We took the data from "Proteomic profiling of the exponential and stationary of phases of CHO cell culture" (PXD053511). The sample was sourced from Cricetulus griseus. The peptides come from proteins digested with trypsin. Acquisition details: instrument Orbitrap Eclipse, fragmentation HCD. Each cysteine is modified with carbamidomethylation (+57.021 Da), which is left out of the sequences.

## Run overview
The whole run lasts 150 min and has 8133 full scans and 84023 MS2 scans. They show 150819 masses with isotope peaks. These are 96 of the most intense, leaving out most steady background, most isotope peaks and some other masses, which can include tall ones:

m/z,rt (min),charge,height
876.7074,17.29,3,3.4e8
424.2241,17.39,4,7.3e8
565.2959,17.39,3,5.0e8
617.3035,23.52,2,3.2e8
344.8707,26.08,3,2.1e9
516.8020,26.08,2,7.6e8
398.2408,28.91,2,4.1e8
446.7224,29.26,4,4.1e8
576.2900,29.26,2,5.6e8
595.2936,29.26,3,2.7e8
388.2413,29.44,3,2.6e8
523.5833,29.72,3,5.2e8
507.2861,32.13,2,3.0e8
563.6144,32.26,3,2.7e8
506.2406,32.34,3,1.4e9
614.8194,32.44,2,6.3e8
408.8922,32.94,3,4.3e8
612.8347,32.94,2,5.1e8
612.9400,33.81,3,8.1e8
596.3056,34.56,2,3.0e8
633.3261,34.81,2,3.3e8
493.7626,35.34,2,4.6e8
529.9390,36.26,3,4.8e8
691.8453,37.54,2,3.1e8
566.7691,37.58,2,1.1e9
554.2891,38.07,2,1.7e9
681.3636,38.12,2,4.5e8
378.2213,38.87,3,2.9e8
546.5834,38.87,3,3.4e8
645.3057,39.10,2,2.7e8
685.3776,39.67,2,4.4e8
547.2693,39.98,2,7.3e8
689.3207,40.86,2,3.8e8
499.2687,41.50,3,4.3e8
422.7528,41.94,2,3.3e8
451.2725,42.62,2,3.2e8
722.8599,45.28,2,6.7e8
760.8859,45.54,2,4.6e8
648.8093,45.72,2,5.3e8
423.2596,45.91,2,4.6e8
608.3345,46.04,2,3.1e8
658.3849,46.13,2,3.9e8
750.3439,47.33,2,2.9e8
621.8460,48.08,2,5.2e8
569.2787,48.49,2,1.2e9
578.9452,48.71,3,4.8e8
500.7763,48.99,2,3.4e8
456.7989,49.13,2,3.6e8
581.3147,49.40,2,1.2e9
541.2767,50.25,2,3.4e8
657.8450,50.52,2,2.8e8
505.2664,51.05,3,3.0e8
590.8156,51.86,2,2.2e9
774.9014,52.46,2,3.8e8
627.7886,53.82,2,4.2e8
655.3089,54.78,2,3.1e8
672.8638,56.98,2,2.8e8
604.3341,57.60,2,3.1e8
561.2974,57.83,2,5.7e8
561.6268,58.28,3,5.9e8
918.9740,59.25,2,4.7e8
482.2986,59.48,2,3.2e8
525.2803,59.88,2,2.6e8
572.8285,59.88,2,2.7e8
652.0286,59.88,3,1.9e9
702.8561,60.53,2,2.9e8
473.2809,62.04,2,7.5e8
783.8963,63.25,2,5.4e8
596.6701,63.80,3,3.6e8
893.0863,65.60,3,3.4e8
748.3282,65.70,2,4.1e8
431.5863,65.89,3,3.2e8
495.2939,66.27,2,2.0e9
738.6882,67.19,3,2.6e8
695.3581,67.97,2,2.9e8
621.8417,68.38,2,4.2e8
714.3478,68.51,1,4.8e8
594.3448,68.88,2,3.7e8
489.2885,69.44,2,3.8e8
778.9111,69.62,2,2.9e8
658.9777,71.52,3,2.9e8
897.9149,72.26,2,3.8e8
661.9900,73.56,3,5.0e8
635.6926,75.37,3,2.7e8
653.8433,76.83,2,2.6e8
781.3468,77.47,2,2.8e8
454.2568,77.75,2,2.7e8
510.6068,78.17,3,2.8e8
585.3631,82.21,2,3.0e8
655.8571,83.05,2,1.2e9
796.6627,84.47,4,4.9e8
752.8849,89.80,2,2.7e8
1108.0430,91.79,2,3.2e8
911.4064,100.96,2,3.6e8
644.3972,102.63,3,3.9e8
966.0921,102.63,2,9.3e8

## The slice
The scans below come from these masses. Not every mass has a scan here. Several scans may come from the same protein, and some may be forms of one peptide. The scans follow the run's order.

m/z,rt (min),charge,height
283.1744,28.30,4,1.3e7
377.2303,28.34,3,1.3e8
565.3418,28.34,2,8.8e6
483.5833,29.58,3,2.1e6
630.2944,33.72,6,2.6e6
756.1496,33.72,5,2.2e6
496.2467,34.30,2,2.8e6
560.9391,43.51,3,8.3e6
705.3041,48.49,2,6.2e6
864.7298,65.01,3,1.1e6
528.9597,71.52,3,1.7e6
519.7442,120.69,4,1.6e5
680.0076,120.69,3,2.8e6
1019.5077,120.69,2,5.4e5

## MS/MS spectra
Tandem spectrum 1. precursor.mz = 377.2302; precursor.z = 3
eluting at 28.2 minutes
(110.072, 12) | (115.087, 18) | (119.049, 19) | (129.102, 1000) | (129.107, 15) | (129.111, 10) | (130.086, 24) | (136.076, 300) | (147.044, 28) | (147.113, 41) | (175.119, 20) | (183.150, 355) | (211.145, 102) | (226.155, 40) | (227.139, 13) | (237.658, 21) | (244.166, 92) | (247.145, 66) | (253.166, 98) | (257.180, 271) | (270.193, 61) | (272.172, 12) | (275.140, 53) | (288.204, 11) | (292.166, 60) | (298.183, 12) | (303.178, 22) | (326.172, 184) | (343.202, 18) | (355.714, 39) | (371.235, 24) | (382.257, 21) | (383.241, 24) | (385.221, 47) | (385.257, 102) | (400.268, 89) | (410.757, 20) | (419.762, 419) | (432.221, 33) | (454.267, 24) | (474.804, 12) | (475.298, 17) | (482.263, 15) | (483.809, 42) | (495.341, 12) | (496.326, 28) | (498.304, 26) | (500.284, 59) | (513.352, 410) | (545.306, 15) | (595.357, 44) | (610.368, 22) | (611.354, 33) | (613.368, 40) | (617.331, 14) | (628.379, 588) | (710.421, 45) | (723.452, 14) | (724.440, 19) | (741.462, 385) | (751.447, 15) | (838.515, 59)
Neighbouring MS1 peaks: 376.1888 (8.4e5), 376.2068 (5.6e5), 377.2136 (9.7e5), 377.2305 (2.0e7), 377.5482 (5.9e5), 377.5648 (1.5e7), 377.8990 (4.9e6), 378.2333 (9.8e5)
Marked peaks: 147.113 y1 +K | 244.166 y2 +P | 400.268 y3 +R | 513.352 y4 +L | 257.180 y4(2+) | 628.379 y5 +D | 741.462 y6 +L | 371.235 y6(2+) | 838.515 y7 +P | 419.762 y7(2+) | 483.809 y8(2+) +K | 292.166 b2 +YK | 617.331 b5 +PLD | 129.102 y1-18 | 130.086 y1-17 | 226.155 y2-18 | 227.139 y2-17 | 382.257 y3-18 | 383.241 y3-17 | 495.341 y4-18 | 496.326 y4-17 | 610.368 y5-18 | 611.354 y5-17 | 723.452 y6-18 | 724.440 y6-17 | 410.757 y7-18(2+) | 474.804 y8-18(2+) | 475.298 y8-17(2+) | 275.140 b2-17 | 183.150 int(PL-28) | 211.145 int(PL) | 270.193 int(LR) | 326.172 int(PLD) | 385.221 int(DLR) | 454.267 int(KPLD) | 498.304 int(LDLR) | 595.357 int(PLDLR) | 136.076 imm Y
Proposed peptide: YKPLDLRPK
Confidence: 0.99

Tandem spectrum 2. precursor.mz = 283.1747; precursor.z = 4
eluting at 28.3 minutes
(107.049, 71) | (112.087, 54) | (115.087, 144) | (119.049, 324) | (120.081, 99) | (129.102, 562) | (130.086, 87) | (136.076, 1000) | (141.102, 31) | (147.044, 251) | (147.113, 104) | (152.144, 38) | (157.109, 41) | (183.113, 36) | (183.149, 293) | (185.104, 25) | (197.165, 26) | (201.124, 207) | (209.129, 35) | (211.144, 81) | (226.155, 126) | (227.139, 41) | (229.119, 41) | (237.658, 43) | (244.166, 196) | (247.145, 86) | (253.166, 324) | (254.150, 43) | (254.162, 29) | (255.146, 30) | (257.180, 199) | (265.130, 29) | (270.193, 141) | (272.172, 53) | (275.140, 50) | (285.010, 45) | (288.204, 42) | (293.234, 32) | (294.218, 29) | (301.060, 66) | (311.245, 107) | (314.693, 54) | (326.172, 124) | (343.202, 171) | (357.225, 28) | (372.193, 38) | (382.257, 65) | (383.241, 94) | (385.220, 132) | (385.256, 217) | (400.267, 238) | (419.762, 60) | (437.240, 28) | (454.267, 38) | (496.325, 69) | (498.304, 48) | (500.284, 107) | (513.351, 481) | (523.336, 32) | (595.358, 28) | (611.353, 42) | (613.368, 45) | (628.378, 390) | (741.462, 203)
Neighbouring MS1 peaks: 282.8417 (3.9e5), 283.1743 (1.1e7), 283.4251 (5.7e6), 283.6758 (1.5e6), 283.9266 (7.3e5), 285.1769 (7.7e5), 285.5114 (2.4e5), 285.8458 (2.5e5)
Same neutral mass as scan 1, in a different charge state and at about the same time. The peaks in common include scan 1's y1, y2, y3, y4, y4(2+), y5, y6 and y7(2+).
Marked peaks: 147.113 y1 +K | 244.166 y2 +P | 400.267 y3 +R | 513.351 y4 +L | 257.180 y4(2+) | 628.378 y5 +D | 314.693 y5(2+) | 741.462 y6 +L | 419.762 y7(2+) +P | 129.102 y1-18 | 130.086 y1-17 | 226.155 y2-18 | 227.139 y2-17 | 382.257 y3-18 | 383.241 y3-17 | 496.325 y4-17 | 611.353 y5-17 | 275.140 b2-17 | 372.193 b3-17 | 183.149 int(PL-28) | 201.124 int(LD-28) | 211.144 int(PL) | 229.119 int(LD) | 254.162 int(RP) | 270.193 int(LR) | 326.172 int(PLD) | 385.220 int(DLR) | 454.267 int(KPLD) | 498.304 int(LDLR) | 595.358 int(PLDLR) | 112.087 imm R-17 | 136.076 imm Y
Proposed peptide: YKPLDLRPK
Confidence: 0.99

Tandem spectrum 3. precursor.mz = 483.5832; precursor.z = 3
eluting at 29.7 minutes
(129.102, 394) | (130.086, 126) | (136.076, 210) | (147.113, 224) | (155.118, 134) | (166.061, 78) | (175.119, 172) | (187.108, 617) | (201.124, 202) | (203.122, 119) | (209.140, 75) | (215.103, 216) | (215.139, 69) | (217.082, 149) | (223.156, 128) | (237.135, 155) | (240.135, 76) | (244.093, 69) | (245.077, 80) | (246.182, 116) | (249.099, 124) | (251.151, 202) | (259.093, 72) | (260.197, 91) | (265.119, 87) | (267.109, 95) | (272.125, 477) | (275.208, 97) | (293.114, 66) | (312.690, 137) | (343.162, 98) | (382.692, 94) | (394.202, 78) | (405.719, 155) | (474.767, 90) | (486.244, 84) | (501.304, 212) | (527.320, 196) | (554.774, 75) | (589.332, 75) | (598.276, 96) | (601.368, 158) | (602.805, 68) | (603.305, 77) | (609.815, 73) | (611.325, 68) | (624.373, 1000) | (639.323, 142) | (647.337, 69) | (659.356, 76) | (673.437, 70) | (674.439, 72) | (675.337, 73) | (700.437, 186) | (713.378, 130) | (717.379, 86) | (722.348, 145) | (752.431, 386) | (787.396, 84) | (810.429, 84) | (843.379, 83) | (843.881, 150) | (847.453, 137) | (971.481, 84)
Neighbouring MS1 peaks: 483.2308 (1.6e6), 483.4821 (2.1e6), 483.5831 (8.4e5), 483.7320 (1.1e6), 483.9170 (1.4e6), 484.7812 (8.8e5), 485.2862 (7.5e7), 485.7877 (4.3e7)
Marked peaks: 147.113 y1 +K | 647.337 y5 | 847.453 y7 +TV | 609.815 y10(2+) +EEI | 675.337 y11(2+) +M | 129.102 y1-18 | 130.086 y1-17 | 203.122 a2
Proposed peptide: VMEEITVEKNEK
Confidence: 0.90
Likely interfering peptide: DVGAPPPVSK, 2+, precursor 483.77. Ions: 215.103 b2 | 272.125 b3 | 343.162 b4 | 527.320 y5 | 624.373 y6 | 752.431 y8

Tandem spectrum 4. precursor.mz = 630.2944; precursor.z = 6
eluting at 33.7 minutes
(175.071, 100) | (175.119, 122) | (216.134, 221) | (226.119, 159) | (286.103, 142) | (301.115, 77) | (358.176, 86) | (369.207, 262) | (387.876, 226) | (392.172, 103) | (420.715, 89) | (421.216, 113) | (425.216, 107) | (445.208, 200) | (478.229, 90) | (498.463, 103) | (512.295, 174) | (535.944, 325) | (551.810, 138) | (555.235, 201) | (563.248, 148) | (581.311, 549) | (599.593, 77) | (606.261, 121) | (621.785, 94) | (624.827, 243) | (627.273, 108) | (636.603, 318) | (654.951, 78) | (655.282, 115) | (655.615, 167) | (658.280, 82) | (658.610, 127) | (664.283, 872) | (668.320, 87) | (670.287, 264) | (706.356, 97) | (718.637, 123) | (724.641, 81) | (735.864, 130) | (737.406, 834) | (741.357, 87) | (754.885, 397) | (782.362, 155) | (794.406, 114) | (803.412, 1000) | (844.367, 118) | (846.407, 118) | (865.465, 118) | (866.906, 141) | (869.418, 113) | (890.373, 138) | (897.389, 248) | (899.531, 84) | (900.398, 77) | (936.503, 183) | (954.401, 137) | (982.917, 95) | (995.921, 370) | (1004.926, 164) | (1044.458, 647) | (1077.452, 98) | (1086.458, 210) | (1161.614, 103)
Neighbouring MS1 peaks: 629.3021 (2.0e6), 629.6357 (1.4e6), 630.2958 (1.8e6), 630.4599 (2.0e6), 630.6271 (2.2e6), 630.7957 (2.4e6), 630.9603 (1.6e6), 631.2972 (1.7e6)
Marked peaks: 175.119 y1 +R | 512.295 y4 +SIH | 737.406 y6 +PQ | 369.207 y6(2+) | 865.465 y7 +Q | 936.503 y8 +A | 1161.614 y10 +PQ | 581.311 y10(2+) | 387.876 y10(3+) | 624.827 y11(2+) +S | 706.356 y12(2+) +Y | 754.885 y13(2+) +P | 803.412 y14(2+) +P | 535.944 y14(3+) | 175.071 b2 +SS | 900.398 b8 | 890.373 b16(2+) | 954.401 b17(2+) +Q | 636.603 b17(3+) | 1004.926 b18(2+) +T | 670.287 b18(3+) | 1086.458 b19(2+) +Y | 724.641 b19(3+) | 794.406 y14-18(2+) | 286.103 b3-18 | 995.921 b18-18(2+) | 1077.452 b19-18(2+) | 226.119 int(PQ) | 358.176 int(YPP) | 425.216 int(PQAQ) | 445.208 int(PPYS)
Proposed peptide: SSEPVREDSSGMHHENQTYPPYSPQAQPQSIHR
Confidence: 0.90

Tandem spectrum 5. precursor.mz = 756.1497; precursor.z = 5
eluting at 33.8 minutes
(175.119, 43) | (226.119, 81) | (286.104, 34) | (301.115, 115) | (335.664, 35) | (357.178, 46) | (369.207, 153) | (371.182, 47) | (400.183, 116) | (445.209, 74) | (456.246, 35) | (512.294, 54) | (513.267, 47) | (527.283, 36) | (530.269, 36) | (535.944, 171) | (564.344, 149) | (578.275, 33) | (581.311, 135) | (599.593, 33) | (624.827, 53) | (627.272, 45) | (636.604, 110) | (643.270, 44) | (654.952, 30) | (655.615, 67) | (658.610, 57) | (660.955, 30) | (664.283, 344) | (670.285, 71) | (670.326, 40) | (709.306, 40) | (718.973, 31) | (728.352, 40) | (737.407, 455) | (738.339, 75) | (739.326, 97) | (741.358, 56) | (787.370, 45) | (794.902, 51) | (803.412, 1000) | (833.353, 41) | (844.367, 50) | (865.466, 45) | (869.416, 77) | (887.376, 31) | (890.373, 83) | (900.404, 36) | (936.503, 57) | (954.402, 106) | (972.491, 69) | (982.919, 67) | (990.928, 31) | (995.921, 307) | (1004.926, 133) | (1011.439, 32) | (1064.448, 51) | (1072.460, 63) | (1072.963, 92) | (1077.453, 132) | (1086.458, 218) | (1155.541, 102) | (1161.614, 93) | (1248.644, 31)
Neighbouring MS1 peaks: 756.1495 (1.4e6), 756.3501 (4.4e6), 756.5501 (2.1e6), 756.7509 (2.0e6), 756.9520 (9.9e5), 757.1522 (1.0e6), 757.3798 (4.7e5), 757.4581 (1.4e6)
The same neutral mass as scan 4, at another charge and at about the same time. The peaks in common include that scan's y6(2+), y7, y8, y10, y10(2+), y11(2+), y14(2+) and y14(3+).
Marked peaks: 175.119 y1 +R | 512.294 y4 +SIH | 737.407 y6 +PQ | 369.207 y6(2+) | 865.466 y7 +Q | 936.503 y8 +A | 1161.614 y10 +PQ | 581.311 y10(2+) | 1248.644 y11 +S | 624.827 y11(2+) | 803.412 y14(2+) +PPY | 535.944 y14(3+) | 900.404 b8 | 833.353 b15(2+) | 890.373 b16(2+) +N | 954.402 b17(2+) +Q | 636.604 b17(3+) | 1004.926 b18(2+) +T | 670.285 b18(3+) | 1086.458 b19(2+) +Y | 794.902 y14-17(2+) | 286.104 b3-18 | 995.921 b18-18(2+) | 1077.453 b19-18(2+) | 226.119 int(PQ) | 445.209 int(PPYS)
Proposed peptide: SSEPVREDSSGMHHENQTYPPYSPQAQPQSIHR
Confidence: 0.90

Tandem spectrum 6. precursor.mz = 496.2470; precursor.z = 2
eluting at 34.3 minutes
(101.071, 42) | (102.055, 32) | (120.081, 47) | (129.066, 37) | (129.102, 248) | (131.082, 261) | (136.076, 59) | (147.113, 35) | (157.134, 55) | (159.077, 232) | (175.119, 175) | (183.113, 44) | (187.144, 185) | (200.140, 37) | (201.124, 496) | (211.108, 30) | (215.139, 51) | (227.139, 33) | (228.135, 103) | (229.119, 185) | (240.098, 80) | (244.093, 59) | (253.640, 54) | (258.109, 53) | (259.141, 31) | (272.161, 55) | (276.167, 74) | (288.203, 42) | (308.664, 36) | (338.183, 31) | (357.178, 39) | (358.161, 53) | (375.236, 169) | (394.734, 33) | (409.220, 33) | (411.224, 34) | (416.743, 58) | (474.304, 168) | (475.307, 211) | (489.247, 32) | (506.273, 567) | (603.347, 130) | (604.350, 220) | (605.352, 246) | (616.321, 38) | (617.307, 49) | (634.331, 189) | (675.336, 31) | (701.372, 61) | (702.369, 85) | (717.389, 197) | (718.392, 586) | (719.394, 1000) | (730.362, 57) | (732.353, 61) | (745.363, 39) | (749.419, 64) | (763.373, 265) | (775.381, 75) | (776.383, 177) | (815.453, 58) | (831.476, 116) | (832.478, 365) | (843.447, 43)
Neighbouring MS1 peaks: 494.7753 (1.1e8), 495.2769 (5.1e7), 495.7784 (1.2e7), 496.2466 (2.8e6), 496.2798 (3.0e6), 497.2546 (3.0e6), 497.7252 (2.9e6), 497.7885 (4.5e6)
Marked peaks: 175.119 y1 +R | 338.183 y2 +Y | 409.220 y3 +A | 506.273 y4 +P | 253.640 y4(2+) | 634.331 y5 +Q | 763.373 y6 +E | 229.119 b2 +DL | 358.161 b3 +E | 489.247 y4-17 | 617.307 y5-17 | 745.363 y6-18 | 211.108 b2-18 | 201.124 a2 | 101.071 imm Q | 102.055 imm E | 136.076 imm Y
Proposed peptide: DLEQPAYR
Confidence: 0.99

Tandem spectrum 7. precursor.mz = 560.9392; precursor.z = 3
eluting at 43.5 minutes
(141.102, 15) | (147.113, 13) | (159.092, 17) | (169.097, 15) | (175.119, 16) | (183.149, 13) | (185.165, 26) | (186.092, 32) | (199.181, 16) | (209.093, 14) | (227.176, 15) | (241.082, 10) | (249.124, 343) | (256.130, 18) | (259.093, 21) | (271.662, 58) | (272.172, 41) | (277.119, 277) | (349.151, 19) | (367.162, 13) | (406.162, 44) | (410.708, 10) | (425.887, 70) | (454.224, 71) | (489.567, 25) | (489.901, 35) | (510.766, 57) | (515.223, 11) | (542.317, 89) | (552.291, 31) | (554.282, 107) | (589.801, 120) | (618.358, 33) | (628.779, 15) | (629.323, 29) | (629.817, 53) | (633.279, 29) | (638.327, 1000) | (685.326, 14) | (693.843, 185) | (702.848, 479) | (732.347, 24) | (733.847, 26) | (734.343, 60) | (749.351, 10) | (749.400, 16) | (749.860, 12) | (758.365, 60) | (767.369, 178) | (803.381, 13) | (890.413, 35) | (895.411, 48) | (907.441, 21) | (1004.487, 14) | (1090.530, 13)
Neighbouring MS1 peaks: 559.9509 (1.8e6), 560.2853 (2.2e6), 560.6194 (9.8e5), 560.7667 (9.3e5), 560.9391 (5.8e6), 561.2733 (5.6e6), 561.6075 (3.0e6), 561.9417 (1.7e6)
Marked peaks: 175.119 y1 +R | 272.172 y2 +P | 542.317 y4 +NR | 271.662 y4(2+) | 410.708 y6(2+) +YD | 907.441 y7 +S | 454.224 y7(2+) | 510.766 y8(2+) +L | 554.282 y9(2+) +S | 589.801 y10(2+) +A | 638.327 y11(2+) +P | 425.887 y11(3+) | 702.848 y12(2+) +E | 767.369 y13(2+) +E | 277.119 b2 +FE | 406.162 b3 +E | 803.381 y6-17 | 890.413 y7-17 | 1090.530 y9-17 | 629.323 y11-18(2+) | 629.817 y11-17(2+) | 693.843 y12-18(2+) | 758.365 y13-18(2+) | 249.124 a2 | 141.102 int(PA-28) | 169.097 int(PA) | 241.082 int(EE-18) | 256.130 int(PAS) | 259.093 int(EE)
Proposed peptide: FEEPASLSYDNRPR
Confidence: 0.99

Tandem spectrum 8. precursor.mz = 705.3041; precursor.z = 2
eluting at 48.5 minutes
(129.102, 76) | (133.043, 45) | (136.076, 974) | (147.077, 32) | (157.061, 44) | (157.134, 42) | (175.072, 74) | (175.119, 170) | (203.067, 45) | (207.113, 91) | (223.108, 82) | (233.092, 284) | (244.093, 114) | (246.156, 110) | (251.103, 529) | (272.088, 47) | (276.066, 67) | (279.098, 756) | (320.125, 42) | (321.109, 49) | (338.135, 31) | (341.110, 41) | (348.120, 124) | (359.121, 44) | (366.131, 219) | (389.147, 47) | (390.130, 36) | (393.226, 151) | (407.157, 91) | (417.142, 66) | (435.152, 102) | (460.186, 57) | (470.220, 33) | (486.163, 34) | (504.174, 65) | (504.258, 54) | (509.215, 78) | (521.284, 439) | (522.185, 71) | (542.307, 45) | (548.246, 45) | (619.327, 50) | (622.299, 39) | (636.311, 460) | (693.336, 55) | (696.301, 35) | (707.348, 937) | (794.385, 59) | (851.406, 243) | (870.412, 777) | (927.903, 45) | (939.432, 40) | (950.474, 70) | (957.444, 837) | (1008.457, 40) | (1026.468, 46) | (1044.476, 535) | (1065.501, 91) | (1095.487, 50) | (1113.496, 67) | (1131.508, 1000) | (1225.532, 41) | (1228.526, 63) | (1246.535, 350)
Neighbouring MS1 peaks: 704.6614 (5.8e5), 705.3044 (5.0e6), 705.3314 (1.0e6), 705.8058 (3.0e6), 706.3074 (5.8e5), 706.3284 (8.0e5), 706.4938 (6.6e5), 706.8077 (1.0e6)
Marked peaks: 175.119 y1 +R | 246.156 y2 +A | 393.226 y3 +F | 521.284 y4 +Q | 636.311 y5 +D | 707.348 y6 +A | 870.412 y7 +Y | 957.444 y8 +S | 1044.476 y9 +S | 1131.508 y10 +S | 1246.535 y11 +D | 279.098 b2 +YD | 366.131 b3 +S | 504.258 y4-17 | 939.432 y8-18 | 470.220 y8-18(2+) | 1026.468 y9-18 | 1113.496 y10-18 | 1228.526 y11-18 | 348.120 b3-18 | 435.152 b4-18 | 522.185 b5-18 | 251.103 a2 | 338.135 a3 | 696.301 parent-18(2+) | 147.077 int(SS-28) | 157.061 int(SS-18) | 175.072 int(SS) | 203.067 int(DS) | 244.093 int(DQ) | 136.076 imm Y
Proposed peptide: YDSSSYADQFAR
Confidence: 0.99
Likely interfering peptide: ALCDVGTAISCSR, 2+, precursor 705.33. Ions: 460.186 b4 | 509.215 y4 | 622.299 y5 | 693.336 y6 | 794.385 y7 | 851.406 y8 | 950.474 y9 | 1065.501 y10 | 1225.532 y11

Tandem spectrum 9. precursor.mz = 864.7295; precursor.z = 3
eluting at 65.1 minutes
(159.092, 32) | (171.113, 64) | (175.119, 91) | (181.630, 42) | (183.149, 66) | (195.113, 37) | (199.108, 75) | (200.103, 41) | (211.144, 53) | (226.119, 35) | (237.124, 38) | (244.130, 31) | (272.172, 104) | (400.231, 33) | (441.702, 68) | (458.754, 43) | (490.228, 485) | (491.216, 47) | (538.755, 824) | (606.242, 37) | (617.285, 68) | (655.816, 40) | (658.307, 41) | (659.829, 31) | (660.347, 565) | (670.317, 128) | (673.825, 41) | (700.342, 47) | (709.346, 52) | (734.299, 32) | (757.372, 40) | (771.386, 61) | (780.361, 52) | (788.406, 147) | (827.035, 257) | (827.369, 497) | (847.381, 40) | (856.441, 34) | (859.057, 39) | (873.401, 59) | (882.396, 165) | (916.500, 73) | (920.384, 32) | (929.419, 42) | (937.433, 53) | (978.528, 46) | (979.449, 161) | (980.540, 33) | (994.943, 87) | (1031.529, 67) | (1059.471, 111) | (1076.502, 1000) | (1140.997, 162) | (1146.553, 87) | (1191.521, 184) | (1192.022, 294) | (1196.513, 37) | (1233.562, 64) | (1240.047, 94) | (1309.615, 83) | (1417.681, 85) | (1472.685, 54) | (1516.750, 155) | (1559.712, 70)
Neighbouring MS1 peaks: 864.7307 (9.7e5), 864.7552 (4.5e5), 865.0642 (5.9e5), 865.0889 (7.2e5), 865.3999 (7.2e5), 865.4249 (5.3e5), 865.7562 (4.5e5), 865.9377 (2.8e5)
Marked peaks: 175.119 y1 +R | 272.172 y2 +P | 400.231 y3 +Q | 660.347 y5 +PY | 788.406 y6 +Q | 916.500 y7 +K | 458.754 y7(2+) | 1031.529 y8 +D | 1146.553 y9 +D | 1309.615 y10 +Y | 1472.685 y11 +Y | 1559.712 y12 +S | 780.361 y12(2+) | 873.401 y13(2+) +W | 937.433 y14(2+) +Q | 994.943 y15(2+) +D | 1059.471 y16(2+) +E | 1140.997 y17(2+) +Y | 1191.521 y18(2+) +T | 1240.047 y19(2+) +P | 827.035 y19(3+) | 211.144 b2 +IP | 847.381 b7 | 771.386 y6-17 | 183.149 a2 | 859.057 parent-17(3+) | 491.216 int(PTYE) | 606.242 int(PTYED) | 734.299 int(PTYEDQ) | 159.092 imm W | 827.369 y19(3+) isotope | 1192.022 y18(2+) isotope
Proposed peptide: IPTYEDQWSYYDDKQPYQPR
Confidence: 0.99

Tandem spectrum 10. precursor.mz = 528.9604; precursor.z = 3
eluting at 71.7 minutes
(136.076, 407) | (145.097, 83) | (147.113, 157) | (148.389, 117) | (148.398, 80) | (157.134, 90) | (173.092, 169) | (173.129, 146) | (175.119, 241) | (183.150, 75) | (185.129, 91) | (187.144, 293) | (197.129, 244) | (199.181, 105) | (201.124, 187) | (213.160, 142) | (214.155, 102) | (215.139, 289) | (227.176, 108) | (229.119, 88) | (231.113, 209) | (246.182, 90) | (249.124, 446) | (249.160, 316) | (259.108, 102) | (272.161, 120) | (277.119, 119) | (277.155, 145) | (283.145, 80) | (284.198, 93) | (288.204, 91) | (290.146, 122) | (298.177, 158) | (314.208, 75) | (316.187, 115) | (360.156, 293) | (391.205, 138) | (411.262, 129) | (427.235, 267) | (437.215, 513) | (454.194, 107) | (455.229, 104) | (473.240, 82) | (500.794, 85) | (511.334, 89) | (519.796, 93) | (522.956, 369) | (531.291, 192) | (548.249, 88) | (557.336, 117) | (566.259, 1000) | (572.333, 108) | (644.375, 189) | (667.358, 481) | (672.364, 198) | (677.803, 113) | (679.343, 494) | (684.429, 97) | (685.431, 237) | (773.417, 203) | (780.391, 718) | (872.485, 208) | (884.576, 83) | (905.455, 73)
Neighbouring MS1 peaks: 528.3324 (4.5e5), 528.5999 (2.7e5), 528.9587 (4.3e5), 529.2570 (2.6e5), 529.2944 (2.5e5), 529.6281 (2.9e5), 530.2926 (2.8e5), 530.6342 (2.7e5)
Marked peaks: 175.119 y1 +R | 288.204 y2 +L | 531.291 y4 +S(fo)Q | 644.375 y5 +L | 773.417 y6 +E | 872.485 y7 +V | 500.794 y8(2+) +K | 557.336 y9(2+) +L | 672.364 y11(2+) +DD | 454.194 b4-18 | 214.155 a2 | 522.956 parent-18(3+)
Proposed peptide: QLDDLKVELS(fo)QLR
Confidence: 0.80
Other contenders: anything else, 0.20

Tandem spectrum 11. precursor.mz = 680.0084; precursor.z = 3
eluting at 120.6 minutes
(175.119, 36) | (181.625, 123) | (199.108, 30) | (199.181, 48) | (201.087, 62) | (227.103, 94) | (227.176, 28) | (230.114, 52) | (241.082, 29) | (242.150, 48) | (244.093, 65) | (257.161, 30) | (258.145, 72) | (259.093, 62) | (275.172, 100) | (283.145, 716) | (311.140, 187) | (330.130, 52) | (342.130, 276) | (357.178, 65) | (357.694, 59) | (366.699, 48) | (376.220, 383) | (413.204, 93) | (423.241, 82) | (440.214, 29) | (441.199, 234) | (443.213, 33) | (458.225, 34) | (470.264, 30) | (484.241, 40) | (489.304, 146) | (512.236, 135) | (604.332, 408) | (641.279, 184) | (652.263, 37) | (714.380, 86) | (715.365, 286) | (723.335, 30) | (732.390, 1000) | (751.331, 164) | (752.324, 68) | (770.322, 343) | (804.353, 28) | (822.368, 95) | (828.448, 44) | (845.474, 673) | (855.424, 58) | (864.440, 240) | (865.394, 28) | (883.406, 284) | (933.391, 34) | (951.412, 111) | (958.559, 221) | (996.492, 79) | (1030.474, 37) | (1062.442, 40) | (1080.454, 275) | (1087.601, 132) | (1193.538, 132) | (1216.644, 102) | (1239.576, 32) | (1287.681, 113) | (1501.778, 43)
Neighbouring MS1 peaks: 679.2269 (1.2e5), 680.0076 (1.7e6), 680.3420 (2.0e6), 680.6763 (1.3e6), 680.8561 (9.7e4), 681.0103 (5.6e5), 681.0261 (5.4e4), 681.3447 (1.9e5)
Marked peaks: 275.172 y2 +QK | 376.220 y3 +T | 489.304 y4 +I | 604.332 y5 +D | 732.390 y6 +Q | 366.699 y6(2+) | 845.474 y7 +I | 423.241 y7(2+) | 958.559 y8 +L | 1087.601 y9 +E | 1216.644 y10 +E | 1287.681 y11 +A | 1501.778 y13 +DV | 864.440 y15(2+) +PE | 311.140 b2 +FY | 652.263 b5 +PED | 751.331 b6 +V | 822.368 b7 +A | 951.412 b8 +E | 1080.454 b9 +E | 1193.538 b10 +L | 257.161 y2-18 | 258.145 y2-17 | 714.380 y6-18 | 715.365 y6-17 | 357.694 y6-18(2+) | 828.448 y7-17 | 804.353 b7-18 | 1062.442 b9-18 | 283.145 a2 | 723.335 a6 | 199.108 int(PE-28) | 199.181 int(LI-28) | 201.087 int(AE) | 227.103 int(PE) | 227.176 int(LI) | 230.114 int(TQ) | 241.082 int(EE-18) | 242.150 int(IQ) | 244.093 int(QD) | 259.093 int(EE) | 330.130 int(AEE) | 342.130 int(PED) | 357.178 int(IQD) | 441.199 int(PEDV) | 443.213 int(AEEL) | 458.225 int(QDIT) | 470.264 int(LIQD) | 512.236 int(PEDVA) | 641.279 int(PEDVAE)
Proposed peptide: FYPEDVAEELIQDITQK
Confidence: 0.99

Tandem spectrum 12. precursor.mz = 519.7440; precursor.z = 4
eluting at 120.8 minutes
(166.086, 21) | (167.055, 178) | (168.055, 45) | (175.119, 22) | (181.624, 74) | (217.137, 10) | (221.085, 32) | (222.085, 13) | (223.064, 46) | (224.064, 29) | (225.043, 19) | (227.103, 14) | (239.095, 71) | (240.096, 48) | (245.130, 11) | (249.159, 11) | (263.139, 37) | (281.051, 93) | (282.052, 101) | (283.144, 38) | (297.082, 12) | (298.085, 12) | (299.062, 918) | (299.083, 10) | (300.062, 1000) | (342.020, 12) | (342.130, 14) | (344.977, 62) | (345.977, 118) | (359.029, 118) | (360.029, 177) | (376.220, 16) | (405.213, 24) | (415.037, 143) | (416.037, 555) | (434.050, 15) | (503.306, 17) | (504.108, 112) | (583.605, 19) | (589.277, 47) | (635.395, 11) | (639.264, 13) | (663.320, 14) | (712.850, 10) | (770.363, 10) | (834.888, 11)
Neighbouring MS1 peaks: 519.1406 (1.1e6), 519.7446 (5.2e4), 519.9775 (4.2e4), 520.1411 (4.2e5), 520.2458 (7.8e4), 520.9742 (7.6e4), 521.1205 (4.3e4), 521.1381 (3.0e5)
Marked peaks: 376.220 y3 +TQK | 663.320 y11(2+) | 712.850 y12(2+) +V | 770.363 y13(2+) +D | 834.888 y14(2+) +E | 283.144 a2
Proposed peptide: FYPEDVAEELIQDITQK and a calcium ion in place of two protons (+37.947 Da), position not fixed by the fragments
Confidence: 0.40
Other contenders: anything else, 0.60

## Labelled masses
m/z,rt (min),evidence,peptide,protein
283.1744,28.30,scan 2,YKPLDLRPK,Rpl35
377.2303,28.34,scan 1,YKPLDLRPK,Rpl35
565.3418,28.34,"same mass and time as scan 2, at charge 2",YKPLDLRPK,Rpl35
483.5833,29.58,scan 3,VMEEITVEKNEK,Tjp1
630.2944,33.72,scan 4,SSEPVREDSSGMHHENQTYPPYSPQAQPQSIHR,Tjp1
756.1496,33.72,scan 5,SSEPVREDSSGMHHENQTYPPYSPQAQPQSIHR,Tjp1
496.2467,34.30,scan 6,DLEQPAYR,Tjp1
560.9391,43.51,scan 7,FEEPASLSYDNRPR,Tjp1
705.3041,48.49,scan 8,YDSSSYADQFAR,Tjp1
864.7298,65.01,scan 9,IPTYEDQWSYYDDKQPYQPR,Tjp1
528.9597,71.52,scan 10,QLDDLKVELS(fo)QLR (uncertain),"Rpl35, if the peptide is right"
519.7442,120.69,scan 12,"FYPEDVAEELIQDITQK, carrying a calcium ion in place of two protons (+37.947 Da) at an undetermined site (only a guess)","Ezrin (A0A8C2MVS7), if the peptide is right"
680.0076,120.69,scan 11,FYPEDVAEELIQDITQK,Ezrin (A0A8C2MVS7)
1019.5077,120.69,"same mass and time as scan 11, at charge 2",FYPEDVAEELIQDITQK,Ezrin (A0A8C2MVS7)

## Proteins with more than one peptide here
- Scans 3, 4, 5, 6, 7, 8 and 9: 6 peptides of Zona occludens protein 1 (Tjp1, A0A9J7JLA0). These scans cover residues 366-377, 877-909, 1053-1072, 1084-1103 and 1132-1145 of its 1766 residues.